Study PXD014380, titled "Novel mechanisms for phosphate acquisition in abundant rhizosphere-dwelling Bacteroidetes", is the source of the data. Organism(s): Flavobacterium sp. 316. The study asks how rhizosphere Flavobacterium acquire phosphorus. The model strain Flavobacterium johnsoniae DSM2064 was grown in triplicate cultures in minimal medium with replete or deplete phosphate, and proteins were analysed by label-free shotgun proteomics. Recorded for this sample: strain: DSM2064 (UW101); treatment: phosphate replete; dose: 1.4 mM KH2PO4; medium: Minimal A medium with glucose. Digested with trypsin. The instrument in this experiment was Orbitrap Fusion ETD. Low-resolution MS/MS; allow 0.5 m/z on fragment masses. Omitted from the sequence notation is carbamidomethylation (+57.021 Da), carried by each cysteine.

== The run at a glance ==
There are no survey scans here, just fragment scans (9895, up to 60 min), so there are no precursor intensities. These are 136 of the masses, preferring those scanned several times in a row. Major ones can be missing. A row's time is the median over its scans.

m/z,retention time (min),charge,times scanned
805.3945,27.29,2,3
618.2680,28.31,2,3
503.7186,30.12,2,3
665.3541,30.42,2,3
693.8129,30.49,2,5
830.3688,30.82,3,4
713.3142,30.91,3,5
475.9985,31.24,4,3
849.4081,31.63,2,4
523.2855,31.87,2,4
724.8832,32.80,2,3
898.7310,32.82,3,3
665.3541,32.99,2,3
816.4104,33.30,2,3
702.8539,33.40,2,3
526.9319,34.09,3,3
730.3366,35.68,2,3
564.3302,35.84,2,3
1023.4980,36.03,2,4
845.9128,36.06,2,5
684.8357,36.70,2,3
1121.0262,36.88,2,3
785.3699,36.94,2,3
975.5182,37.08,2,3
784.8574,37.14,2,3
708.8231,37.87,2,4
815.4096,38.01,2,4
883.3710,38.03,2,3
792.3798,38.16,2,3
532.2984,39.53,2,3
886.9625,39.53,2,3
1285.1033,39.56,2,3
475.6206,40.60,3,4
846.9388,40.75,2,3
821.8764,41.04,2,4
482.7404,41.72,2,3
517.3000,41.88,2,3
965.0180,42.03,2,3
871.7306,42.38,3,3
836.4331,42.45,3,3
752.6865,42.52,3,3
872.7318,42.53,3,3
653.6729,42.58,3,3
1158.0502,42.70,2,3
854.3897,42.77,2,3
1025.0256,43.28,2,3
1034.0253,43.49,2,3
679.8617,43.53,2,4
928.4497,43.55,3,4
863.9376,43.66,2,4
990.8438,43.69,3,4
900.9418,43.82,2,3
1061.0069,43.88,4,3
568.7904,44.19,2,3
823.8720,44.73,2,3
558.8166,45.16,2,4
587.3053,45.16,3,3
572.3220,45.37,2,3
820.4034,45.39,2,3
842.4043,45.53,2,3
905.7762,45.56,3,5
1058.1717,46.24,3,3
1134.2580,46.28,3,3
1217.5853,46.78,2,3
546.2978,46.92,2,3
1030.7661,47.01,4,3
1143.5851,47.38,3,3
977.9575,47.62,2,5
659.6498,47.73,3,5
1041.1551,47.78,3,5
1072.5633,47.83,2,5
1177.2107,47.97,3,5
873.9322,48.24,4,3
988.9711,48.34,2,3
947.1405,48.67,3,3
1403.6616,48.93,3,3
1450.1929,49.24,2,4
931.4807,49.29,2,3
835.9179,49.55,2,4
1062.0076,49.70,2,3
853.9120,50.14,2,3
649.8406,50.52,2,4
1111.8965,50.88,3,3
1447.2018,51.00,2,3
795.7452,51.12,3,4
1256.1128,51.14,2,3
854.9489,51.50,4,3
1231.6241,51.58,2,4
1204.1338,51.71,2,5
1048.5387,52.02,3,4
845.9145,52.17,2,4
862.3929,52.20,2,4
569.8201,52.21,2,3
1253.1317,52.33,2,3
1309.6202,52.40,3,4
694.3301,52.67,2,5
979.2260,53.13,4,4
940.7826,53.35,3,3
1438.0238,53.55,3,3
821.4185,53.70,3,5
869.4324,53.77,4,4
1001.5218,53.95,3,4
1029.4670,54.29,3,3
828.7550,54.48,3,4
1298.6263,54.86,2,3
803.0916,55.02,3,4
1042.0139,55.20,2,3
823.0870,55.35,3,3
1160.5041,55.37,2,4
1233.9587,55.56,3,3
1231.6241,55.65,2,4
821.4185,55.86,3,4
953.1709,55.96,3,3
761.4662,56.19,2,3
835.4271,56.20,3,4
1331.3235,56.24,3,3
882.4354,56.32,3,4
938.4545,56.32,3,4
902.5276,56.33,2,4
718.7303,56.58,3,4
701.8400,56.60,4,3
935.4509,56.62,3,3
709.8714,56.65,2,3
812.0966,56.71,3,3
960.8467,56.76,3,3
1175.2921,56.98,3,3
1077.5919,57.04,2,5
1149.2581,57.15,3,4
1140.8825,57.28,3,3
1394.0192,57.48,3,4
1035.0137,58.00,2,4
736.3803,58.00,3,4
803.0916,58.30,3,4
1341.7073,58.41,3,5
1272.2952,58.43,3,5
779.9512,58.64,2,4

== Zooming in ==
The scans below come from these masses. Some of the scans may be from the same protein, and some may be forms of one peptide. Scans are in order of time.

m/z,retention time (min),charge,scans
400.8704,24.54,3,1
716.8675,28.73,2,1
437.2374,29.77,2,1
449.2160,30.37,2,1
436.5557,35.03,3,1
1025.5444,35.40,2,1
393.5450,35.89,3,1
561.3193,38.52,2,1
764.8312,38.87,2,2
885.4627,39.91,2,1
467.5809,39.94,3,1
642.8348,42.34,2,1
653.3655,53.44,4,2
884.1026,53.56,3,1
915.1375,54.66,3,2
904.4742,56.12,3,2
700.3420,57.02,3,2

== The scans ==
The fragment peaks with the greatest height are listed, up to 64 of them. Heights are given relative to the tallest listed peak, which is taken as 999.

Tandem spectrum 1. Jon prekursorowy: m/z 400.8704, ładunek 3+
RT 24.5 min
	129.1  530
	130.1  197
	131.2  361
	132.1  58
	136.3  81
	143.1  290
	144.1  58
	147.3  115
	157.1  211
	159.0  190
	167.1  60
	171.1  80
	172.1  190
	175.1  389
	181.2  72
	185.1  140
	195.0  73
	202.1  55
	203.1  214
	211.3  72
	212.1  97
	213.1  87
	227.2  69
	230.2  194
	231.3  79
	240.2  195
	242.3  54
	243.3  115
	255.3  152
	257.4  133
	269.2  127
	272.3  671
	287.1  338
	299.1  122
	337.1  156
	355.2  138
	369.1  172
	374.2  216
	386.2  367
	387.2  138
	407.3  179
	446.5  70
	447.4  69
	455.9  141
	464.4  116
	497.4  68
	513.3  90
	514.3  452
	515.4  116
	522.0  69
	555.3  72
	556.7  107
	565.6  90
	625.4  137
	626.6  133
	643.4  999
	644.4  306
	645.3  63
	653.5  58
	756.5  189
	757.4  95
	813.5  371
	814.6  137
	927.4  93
What each peak is: 175.1 y(1); 272.3 y(2); 386.2 y(3); 514.3 y(4); 643.4 y(5); 756.5 y(6); 813.5 y(7); 407.3 y(7)^2; 927.4 y(8); 464.4 y(8)^2; 522.0 y(9)^2; 565.6 y(10)^2; 159.0 b(2); 497.4 y(4)-NH3; 625.4 y(5)-H2O; 131.2 a(2); 515.4 y(4) isotope; 644.4 y(5) isotope; 757.4 y(6) isotope; 814.6 y(7) isotope
Assignment: ASDNGIEKNPR
Assignment confidence: 0.99
Competing matches: nothing close
Source protein: SusD family protein (BB050_03802, A0AAC9D554, Flavobacterium anhuiense)

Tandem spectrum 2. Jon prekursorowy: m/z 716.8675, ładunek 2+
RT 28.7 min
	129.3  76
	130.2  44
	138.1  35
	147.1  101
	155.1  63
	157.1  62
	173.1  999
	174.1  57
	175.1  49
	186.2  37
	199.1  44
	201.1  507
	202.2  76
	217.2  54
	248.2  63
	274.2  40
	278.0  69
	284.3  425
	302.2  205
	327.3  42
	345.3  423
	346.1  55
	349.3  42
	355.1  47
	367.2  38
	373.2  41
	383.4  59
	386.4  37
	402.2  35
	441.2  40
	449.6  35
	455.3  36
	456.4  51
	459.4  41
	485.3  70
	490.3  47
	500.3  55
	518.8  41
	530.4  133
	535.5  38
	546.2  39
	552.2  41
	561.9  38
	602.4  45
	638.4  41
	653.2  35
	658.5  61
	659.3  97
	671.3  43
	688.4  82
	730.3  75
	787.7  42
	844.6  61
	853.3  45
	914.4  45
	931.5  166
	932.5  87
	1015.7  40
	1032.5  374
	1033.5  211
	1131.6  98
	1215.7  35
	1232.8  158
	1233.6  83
What each peak is: 147.1 y(1); 248.2 y(2); 345.3 y(3); 530.4 y(5); 659.3 y(6); 730.3 y(7); 844.6 y(8); 931.5 y(9); 1032.5 y(10); 1131.6 y(11); 1232.8 y(12); 201.1 b(2); 302.2 b(3); 327.3 y(3)-H2O; 455.3 y(4)-H2O; 456.4 y(4)-NH3; 914.4 y(9)-NH3; 1215.7 y(12)-NH3; 284.3 b(3)-H2O; 383.4 b(4)-H2O; 173.1 a(2); 274.2 a(3); 932.5 y(9) isotope; 1033.5 y(10) isotope; 1233.6 y(12) isotope
Assignment: TVTVTSNAEGQPTK
Assignment confidence: 0.99
Competing matches: nothing close
Source protein: DUF1573 domain containing protein (NU08_4078, A0A444VTK1, Flavobacterium anhuiense)

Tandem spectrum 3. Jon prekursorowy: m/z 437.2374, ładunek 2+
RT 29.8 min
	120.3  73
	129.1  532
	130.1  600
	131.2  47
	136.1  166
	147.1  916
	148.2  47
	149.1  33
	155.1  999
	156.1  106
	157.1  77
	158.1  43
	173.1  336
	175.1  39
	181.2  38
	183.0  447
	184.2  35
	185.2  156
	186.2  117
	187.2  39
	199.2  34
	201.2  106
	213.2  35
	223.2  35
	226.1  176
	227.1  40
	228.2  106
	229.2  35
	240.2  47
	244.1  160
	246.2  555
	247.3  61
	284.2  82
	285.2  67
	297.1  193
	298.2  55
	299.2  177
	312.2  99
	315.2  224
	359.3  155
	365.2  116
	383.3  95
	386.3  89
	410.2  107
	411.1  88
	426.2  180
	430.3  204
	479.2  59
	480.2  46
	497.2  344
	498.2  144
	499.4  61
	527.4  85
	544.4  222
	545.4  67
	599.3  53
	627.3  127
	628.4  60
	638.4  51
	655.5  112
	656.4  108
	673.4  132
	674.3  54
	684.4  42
What each peak is: 147.1 y(1); 246.2 y(2); 359.3 y(3); 430.3 y(4); 544.4 y(5); 673.4 y(6); 201.2 b(2); 628.4 b(6); 129.1 y(1)-H2O; 130.1 y(1)-NH3; 228.2 y(2)-H2O; 527.4 y(5)-NH3; 655.5 y(6)-H2O; 183.0 b(2)-H2O; 312.2 b(3)-H2O; 426.2 b(4)-H2O; 497.2 b(5)-H2O; 173.1 a(2); 545.4 y(5) isotope; 674.3 y(6) isotope
Assignment: EAENALVK
Assignment confidence: 0.99
Competing matches: nothing close
Source protein: Serine hydroxymethyltransferase (glyA, A0AAC9GLK1, Flavobacterium anhuiense)

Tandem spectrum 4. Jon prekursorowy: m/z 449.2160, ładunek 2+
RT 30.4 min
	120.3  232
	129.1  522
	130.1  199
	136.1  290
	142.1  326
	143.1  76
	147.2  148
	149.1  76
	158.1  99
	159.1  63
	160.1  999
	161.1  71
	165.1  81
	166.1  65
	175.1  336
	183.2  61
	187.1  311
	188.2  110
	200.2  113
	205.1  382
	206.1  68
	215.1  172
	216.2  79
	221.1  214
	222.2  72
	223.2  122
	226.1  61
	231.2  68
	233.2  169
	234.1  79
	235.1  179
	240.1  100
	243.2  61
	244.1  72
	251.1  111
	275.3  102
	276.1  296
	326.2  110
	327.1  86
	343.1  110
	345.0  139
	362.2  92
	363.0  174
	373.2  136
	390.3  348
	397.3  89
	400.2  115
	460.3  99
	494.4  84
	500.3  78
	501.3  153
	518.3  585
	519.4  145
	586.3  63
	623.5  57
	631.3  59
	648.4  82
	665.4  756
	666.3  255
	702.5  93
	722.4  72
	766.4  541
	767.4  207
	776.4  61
What each peak is: 175.1 y(1); 276.1 y(2); 390.3 y(3); 518.3 y(4); 665.4 y(5); 766.4 y(6); 233.2 b(2); 373.2 y(3)-NH3; 500.3 y(4)-H2O; 501.3 y(4)-NH3; 215.1 b(2)-H2O; 362.2 b(3)-H2O; 205.1 a(2); 519.4 y(4) isotope; 666.3 y(5) isotope; 767.4 y(6) isotope
Assignment: MTFQNTR
Assignment confidence: 0.99
Competing matches: nothing close
Source protein: Kynureninase (kynU, A0A444W0G1, Flavobacterium anhuiense)

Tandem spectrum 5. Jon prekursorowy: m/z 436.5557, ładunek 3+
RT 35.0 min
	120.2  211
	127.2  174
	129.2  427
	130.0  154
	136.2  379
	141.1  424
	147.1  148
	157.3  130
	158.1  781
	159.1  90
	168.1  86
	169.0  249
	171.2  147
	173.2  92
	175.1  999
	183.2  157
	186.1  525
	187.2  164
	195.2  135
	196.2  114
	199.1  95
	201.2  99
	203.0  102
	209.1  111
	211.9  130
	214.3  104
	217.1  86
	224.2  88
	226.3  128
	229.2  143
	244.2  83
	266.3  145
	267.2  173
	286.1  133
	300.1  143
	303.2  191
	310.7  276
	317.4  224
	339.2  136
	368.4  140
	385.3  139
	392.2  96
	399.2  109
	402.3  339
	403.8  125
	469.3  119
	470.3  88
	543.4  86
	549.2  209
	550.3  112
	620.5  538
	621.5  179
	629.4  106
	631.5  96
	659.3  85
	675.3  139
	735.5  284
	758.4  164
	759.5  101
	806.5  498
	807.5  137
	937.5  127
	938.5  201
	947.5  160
What each peak is: 175.1 y(1); 303.2 y(2); 402.3 y(3); 620.5 y(5); 735.5 y(6); 368.4 y(6)^2; 806.5 y(7); 403.8 y(7)^2; 937.5 y(8); 469.3 y(8)^2; 186.1 b(2); 300.1 b(3); 385.3 y(3)-NH3; 168.1 b(2)-H2O; 158.1 a(2); 120.2 imm(F); 621.5 y(5) isotope; 807.5 y(7) isotope
Assignment: NANAMADAFVKR
Assignment confidence: 0.99
Competing matches: nothing close
Source protein: Serine hydroxymethyltransferase (glyA, A0AAC9GLK1, Flavobacterium anhuiense)

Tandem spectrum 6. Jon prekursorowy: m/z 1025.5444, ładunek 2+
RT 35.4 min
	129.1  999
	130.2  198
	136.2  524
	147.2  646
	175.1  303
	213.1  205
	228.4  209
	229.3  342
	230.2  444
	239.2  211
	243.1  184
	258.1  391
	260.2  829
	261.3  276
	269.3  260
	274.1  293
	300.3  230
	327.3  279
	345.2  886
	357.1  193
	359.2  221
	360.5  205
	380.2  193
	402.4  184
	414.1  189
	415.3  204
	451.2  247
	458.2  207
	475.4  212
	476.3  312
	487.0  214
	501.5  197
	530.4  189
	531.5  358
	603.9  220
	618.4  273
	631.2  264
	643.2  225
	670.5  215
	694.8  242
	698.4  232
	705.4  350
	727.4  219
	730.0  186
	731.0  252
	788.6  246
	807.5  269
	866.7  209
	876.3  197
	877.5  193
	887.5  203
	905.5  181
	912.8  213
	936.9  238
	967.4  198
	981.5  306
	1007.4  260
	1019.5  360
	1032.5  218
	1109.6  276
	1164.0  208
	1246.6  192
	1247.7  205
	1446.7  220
What each peak is: nothing assigned
Assignment: no peptide assigned

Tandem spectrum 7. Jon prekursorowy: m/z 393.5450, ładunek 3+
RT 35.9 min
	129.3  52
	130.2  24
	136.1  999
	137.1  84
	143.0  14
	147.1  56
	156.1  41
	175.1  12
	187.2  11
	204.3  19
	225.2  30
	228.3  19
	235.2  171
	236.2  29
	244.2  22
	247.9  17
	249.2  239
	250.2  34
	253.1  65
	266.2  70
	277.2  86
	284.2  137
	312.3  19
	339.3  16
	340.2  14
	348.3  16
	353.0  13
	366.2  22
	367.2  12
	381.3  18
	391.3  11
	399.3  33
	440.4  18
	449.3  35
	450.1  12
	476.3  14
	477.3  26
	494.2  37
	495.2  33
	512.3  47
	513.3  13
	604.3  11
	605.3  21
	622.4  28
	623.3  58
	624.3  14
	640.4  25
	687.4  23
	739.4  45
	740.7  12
What each peak is: nothing assigned
Assignment: unknown

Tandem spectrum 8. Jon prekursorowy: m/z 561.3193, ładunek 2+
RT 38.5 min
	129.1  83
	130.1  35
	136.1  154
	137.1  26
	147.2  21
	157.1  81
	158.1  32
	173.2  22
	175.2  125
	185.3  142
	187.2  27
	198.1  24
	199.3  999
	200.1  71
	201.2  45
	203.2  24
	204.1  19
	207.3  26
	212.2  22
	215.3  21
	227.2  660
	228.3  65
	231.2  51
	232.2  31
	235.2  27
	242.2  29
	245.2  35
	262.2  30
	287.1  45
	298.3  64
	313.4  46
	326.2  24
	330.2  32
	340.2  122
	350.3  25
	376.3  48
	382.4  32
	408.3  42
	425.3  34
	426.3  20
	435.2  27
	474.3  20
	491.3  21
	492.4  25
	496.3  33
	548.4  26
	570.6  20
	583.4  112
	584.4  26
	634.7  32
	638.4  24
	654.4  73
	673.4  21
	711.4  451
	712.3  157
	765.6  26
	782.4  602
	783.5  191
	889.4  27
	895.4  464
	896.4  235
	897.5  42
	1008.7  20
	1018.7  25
What each peak is: 175.2 y(1); 262.2 y(2); 425.3 y(3); 496.3 y(4); 583.4 y(5); 654.4 y(6); 711.4 y(7); 782.4 y(8); 895.4 y(9); 227.2 b(2); 340.2 b(3); 157.1 y(1)-H2O; 245.2 y(2)-NH3; 408.3 y(3)-NH3; 199.3 a(2); 136.1 imm(Y); 584.4 y(5) isotope; 712.3 y(7) isotope; 783.5 y(8) isotope; 896.4 y(9) isotope
Assignment: LIIAGASAYSR
Assignment confidence: 0.75
Competing matches: IIIAGASAYSR, probability 0.20
The sequence fits with Ile and with Leu.
Source protein: Serine hydroxymethyltransferase (glyA, A0AAC9GLK1, Flavobacterium anhuiense)

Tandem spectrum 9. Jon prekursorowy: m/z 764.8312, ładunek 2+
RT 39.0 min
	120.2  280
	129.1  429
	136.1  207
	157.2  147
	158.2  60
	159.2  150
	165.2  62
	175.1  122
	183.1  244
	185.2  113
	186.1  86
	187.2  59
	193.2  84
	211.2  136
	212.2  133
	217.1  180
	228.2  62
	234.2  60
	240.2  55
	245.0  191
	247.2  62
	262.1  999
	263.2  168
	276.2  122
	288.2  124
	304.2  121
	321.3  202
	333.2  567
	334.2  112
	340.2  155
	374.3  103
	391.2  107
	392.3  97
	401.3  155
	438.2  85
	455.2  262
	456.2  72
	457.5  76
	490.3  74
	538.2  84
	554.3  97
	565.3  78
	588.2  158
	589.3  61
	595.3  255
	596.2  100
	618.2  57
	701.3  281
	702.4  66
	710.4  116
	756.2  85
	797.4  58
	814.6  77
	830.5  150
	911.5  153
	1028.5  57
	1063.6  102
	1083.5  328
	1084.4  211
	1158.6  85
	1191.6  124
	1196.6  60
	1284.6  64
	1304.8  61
What each peak is: nothing assigned
Assignment: no peptide assigned

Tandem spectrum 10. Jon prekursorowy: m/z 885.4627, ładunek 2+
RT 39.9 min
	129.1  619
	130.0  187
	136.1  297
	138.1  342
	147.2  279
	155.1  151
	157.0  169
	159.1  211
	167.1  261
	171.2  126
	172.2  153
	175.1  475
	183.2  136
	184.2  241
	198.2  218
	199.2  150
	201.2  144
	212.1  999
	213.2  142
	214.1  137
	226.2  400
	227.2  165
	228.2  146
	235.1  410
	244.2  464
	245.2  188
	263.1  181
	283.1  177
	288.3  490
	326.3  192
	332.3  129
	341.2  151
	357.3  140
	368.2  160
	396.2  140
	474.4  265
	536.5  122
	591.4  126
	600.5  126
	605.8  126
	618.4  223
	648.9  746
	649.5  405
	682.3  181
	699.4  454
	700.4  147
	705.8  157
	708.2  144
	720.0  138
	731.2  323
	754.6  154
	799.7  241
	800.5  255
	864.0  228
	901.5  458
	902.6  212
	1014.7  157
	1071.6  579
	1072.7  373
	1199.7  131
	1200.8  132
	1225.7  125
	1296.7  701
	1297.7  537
What each peak is: 175.1 y(1); 288.3 y(2); 800.5 y(7); 901.5 y(8); 1014.7 y(9); 1071.6 y(10); 536.5 y(10)^2; 1199.7 y(11); 600.5 y(11)^2; 754.6 y(14)^2; 263.1 b(2); 157.0 y(1)-H2O; 682.3 b(6)-NH3; 235.1 a(2); 332.3 a(3); 474.4 y(4) or b(4); 648.9 y(12)^2 or b(12)^2; 699.4 y(6) or b(6); 1296.7 y(12) or b(12); 902.6 y(8) isotope; 1072.7 y(10) isotope
Assignment: DFPNPQGLTTPKGEIR
Assignment confidence: 0.99
Competing matches: nothing close
Source protein: Serine hydroxymethyltransferase (glyA, A0AAC9GLK1, Flavobacterium anhuiense)

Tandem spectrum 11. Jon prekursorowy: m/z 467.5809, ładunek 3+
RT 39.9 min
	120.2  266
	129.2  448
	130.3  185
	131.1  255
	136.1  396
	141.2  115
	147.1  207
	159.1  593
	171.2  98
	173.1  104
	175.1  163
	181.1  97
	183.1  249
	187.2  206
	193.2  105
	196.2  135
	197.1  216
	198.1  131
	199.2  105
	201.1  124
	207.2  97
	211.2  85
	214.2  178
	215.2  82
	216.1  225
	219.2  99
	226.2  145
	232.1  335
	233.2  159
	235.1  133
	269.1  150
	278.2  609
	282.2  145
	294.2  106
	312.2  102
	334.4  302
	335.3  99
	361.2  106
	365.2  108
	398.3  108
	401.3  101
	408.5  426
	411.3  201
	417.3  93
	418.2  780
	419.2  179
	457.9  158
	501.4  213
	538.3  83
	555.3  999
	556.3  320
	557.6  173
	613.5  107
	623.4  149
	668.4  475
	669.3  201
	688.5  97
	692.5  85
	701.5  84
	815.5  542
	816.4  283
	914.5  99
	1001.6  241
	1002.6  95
What each peak is: 175.1 y(1); 232.1 y(2); 361.2 y(3); 181.1 y(3)^2; 418.2 y(4); 555.3 y(5); 278.2 y(5)^2; 668.4 y(6); 815.5 y(7); 408.5 y(7)^2; 914.5 y(8); 457.9 y(8)^2; 1001.6 y(9); 501.4 y(9)^2; 159.1 b(2); 214.2 y(2)-H2O; 538.3 y(5)-NH3; 269.1 b(3)-H2O; 131.1 a(2); 120.2 imm(F); 419.2 y(4) isotope; 556.3 y(5) isotope; 669.3 y(6) isotope; 816.4 y(7) isotope; 1002.6 y(9) isotope
Assignment: ASQLSVFLHGEGR
Assignment confidence: 0.99
Competing matches: nothing close
Source protein: Kynureninase (kynU, A0A444W0G1, Flavobacterium anhuiense)

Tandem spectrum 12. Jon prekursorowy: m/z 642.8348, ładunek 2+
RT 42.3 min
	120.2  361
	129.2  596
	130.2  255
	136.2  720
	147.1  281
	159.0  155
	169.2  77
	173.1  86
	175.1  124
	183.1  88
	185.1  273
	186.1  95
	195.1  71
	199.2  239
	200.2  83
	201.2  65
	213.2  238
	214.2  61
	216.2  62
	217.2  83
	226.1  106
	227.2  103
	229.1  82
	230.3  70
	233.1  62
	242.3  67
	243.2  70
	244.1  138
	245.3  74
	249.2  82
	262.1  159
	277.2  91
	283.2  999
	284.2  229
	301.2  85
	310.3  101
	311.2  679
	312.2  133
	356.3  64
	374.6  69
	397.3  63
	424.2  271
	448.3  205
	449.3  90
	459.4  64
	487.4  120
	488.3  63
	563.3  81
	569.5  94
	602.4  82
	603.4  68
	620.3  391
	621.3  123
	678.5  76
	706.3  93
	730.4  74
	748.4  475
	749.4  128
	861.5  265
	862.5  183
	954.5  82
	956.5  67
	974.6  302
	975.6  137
What each peak is: 147.1 y(1); 262.1 y(2); 448.3 y(3); 563.3 y(4); 620.3 y(5); 748.4 y(6); 374.6 y(6)^2; 861.5 y(7); 974.6 y(8); 569.5 y(9)^2; 311.2 b(2); 424.2 b(3); 129.2 y(1)-H2O; 244.1 y(2)-H2O; 730.4 y(6)-H2O; 956.5 y(8)-H2O; 283.2 a(2); 136.2 imm(Y); 159.0 imm(W); 621.3 y(5) isotope; 749.4 y(6) isotope; 862.5 y(7) isotope; 975.6 y(8) isotope
Assignment: FYLIKGDWDK
Assignment confidence: 0.99
Competing matches: nothing close
Source protein: SusD family protein (BB050_03802, A0AAC9D554, Flavobacterium anhuiense)

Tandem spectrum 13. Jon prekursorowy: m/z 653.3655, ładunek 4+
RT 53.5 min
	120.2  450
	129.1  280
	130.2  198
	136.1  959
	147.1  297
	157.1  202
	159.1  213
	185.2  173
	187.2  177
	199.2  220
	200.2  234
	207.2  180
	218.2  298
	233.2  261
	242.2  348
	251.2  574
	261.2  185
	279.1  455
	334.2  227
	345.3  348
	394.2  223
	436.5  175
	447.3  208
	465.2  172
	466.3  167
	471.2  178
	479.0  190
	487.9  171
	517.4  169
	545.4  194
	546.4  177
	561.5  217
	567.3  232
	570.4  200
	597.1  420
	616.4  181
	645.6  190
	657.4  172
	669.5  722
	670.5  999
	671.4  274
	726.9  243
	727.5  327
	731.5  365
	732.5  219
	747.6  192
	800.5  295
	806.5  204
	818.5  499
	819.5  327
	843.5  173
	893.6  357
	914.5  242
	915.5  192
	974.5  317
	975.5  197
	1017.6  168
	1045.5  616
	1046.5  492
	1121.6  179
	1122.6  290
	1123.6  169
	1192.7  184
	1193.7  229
What each peak is: 147.1 y(1); 218.2 y(2); 251.2 y(5)^2; 669.5 y(7); 806.5 y(8); 893.6 y(9); 1121.6 y(11); 561.5 y(11)^2; 1192.7 y(12); 597.1 y(12)^2; 670.5 y(13)^2; 726.9 y(14)^2; 545.4 b(4); 616.4 b(5); 731.5 b(6); 818.5 b(7); 974.5 b(9); 487.9 b(9)^2; 1045.5 b(10); 129.1 y(1)-H2O; 200.2 y(2)-H2O; 800.5 b(7)-H2O; 517.4 a(4); 1017.6 a(10); 447.3 y(9)^2 or y(13)^3; 120.2 imm(F); 732.5 b(6) isotope; 819.5 b(7) isotope; 975.5 b(9) isotope; 1046.5 b(10) isotope
Assignment: FRQIADSVGAILFADISHPAGLIAK
Assignment confidence: 0.99
Competing matches: nothing close
Source protein: Serine hydroxymethyltransferase (glyA, A0AAC9GLK1, Flavobacterium anhuiense)

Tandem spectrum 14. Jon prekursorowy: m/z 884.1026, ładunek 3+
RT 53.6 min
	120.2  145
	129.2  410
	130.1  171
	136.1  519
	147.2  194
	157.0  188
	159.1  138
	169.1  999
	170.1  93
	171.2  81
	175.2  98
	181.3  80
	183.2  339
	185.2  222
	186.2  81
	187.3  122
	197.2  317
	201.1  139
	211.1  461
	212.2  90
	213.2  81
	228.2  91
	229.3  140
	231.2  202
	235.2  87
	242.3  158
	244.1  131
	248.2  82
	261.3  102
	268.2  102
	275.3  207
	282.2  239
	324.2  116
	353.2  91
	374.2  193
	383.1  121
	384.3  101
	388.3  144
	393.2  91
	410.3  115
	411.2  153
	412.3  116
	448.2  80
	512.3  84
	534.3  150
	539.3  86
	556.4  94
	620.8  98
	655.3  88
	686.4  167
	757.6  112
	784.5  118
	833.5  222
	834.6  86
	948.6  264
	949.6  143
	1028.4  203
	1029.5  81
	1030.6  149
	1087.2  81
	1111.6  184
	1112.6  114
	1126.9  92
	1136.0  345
What each peak is: 147.2 y(1); 275.3 y(2); 388.3 y(3); 686.4 y(6); 833.5 y(7); 948.6 y(8); 1111.6 y(9); 556.4 y(9)^2; 1030.6 y(16)^2; 1087.2 y(17)^2; 1136.0 y(18)^2; 185.2 b(2); 282.2 b(3); 129.2 y(1)-H2O; 353.2 a(4); 120.2 imm(F); 136.1 imm(Y); 834.6 y(7) isotope; 949.6 y(8) isotope; 1112.6 y(9) isotope
Assignment: LAPVPLYCSYEDMYDFGQILKK
Assignment confidence: 0.99
Competing matches: nothing close
Source protein: Kynureninase (kynU, A0A444W0G1, Flavobacterium anhuiense)

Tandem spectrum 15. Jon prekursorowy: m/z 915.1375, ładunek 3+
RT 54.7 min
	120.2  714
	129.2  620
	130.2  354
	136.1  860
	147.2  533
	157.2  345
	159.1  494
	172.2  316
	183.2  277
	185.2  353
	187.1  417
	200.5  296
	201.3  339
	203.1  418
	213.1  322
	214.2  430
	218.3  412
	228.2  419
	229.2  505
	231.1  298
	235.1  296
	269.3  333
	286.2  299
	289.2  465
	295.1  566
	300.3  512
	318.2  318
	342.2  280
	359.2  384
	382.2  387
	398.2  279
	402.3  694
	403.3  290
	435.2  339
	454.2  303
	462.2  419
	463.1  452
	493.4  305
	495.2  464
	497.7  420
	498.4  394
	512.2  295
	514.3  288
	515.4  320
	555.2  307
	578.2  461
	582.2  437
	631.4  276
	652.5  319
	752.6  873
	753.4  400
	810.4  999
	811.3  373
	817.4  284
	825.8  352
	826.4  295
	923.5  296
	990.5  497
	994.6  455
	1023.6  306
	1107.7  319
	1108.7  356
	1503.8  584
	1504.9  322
What each peak is: 147.2 y(1); 218.3 y(2); 289.2 y(3); 402.3 y(4); 515.4 y(5); 652.5 y(6); 1107.7 y(11); 1503.8 y(15); 752.6 y(15)^2; 825.8 y(16)^2; 295.1 b(2); 382.2 b(3); 235.1 b(4)^2; 582.2 b(5); 810.4 b(7); 923.5 b(8); 994.6 b(9); 129.2 y(1)-H2O; 817.4 y(24)^3 or y(16)-NH3^2; 120.2 imm(F); 811.3 b(7) isotope; 1504.9 y(15) isotope
Assignment: M[Oxidation]M[Oxidation]SSLLDLAVFPGNQGGPLMHIIAAK
Assignment confidence: 0.99
Competing matches: nothing close
Source protein: Serine hydroxymethyltransferase (glyA, A0AAC9GLK1, Flavobacterium anhuiense)

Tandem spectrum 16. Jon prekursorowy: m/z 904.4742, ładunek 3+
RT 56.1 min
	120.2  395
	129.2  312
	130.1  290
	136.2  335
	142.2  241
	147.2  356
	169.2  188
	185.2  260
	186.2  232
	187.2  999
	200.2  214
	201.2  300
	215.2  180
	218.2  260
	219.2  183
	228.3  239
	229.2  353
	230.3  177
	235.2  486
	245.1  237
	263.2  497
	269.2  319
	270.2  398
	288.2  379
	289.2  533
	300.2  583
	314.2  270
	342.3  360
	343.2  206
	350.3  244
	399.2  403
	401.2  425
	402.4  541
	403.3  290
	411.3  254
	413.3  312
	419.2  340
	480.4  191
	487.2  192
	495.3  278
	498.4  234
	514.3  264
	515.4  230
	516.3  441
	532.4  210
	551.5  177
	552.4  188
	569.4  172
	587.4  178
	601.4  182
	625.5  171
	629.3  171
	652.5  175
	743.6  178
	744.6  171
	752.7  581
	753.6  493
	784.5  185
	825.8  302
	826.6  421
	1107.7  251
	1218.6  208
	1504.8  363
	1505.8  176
Compared with scan 15, this peptide measures about 31.99 Da lighter. The peaks in common include scan 15's y(1), y(2), y(3), y(4), y(6), y(11), y(15)^2 and y(16)^2. Moved by the same mass: scan 15's b(2) to 263.2, b(3) to 350.3.
What each peak is: 147.2 y(1); 218.2 y(2); 289.2 y(3); 402.4 y(4); 652.5 y(6); 1107.7 y(11); 752.7 y(15)^2; 825.8 y(16)^2; 263.2 b(2); 350.3 b(3); 129.2 y(1)-H2O; 200.2 y(2)-H2O; 498.4 y(5)-NH3; 245.1 b(2)-H2O; 419.2 b(4)-H2O; 532.4 b(5)-H2O; 235.2 a(2); 120.2 imm(F)
Assignment: MMSSLLDLAVFPGNQGGPLMHIIAAK
Assignment confidence: 0.90
Competing matches: nothing close
Source protein: Serine hydroxymethyltransferase (glyA, A0AAC9GLK1, Flavobacterium anhuiense)

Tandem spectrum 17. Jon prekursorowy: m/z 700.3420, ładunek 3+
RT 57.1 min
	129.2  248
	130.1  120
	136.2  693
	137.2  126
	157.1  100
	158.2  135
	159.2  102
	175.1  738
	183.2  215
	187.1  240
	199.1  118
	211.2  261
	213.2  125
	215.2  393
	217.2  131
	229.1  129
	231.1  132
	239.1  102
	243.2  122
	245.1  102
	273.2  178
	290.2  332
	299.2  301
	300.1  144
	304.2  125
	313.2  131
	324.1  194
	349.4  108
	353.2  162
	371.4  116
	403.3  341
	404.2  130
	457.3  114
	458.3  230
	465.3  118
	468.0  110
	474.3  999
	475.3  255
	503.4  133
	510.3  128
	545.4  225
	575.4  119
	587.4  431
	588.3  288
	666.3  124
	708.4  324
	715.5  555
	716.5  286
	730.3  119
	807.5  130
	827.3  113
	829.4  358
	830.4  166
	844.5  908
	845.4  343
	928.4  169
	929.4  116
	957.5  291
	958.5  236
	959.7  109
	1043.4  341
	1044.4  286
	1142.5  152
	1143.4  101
What each peak is: 175.1 y(1); 290.2 y(2); 403.3 y(3); 474.3 y(4); 587.4 y(5); 715.5 y(6); 844.5 y(7); 957.5 y(8); 730.3 b(6); 829.4 b(7); 928.4 b(8); 1043.4 b(9); 1142.5 b(10); 457.3 y(4)-NH3; 299.2 a(2); 136.2 imm(Y); 404.2 y(3) isotope; 475.3 y(4) isotope; 716.5 y(6) isotope; 830.4 b(7) isotope; 845.4 y(7) isotope; 929.4 b(8) isotope; 1044.4 b(9) isotope; 1143.4 b(10) isotope
Assignment: YYGGCEVVDVIEQIAIDR
Assignment confidence: 0.99
Competing matches: nothing close
Source protein: Serine hydroxymethyltransferase (glyA, A0AAC9GLK1, Flavobacterium anhuiense)

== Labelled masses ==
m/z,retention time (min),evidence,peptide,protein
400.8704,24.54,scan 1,ASDNGIEKNPR,SusD family protein (A0AAC9D554)
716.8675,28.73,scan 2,TVTVTSNAEGQPTK,DUF1573 domain containing protein (A0A444VTK1)
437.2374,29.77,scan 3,EAENALVK,glyA
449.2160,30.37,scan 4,MTFQNTR,kynU
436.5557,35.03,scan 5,NANAMADAFVKR,glyA
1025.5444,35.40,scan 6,unknown,-
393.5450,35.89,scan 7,unknown,-
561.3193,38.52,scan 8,LIIAGASAYSR (I or L uncertain),glyA
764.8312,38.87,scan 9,unknown,-
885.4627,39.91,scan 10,DFPNPQGLTTPKGEIR,glyA
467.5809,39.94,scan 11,ASQLSVFLHGEGR,kynU
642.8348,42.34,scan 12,FYLIKGDWDK,SusD family protein (A0AAC9D554)
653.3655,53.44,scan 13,FRQIADSVGAILFADISHPAGLIAK,glyA
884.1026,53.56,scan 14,LAPVPLYCSYEDMYDFGQILKK,kynU
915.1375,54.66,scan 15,M[Oxidation]M[Oxidation]SSLLDLAVFPGNQGGPLMHIIAAK,glyA
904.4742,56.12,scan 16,MMSSLLDLAVFPGNQGGPLMHIIAAK,glyA
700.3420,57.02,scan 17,YYGGCEVVDVIEQIAIDR,glyA

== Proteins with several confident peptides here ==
- Scans 1 and 12: 2 peptides of SusD family protein (BB050_03802, A0AAC9D554, Flavobacterium anhuiense). These scans cover residues 220-229 and 485-495 of its 495 residues.
- Scans 3, 5, 8, 10, 13, 15, 16 and 17: 7 peptides of Serine hydroxymethyltransferase (glyA, A0AAC9GLK1, Flavobacterium anhuiense). These scans cover residues 56-73, 162-172, 179-203, 237-278, 300-311 and 338-345 of its 424 residues.
- Scans 4, 11 and 14: 3 peptides of Kynureninase (kynU, A0A444W0G1, Flavobacterium anhuiense). These scans cover residues 1-7, 363-375 and 398-419 of its 424 residues.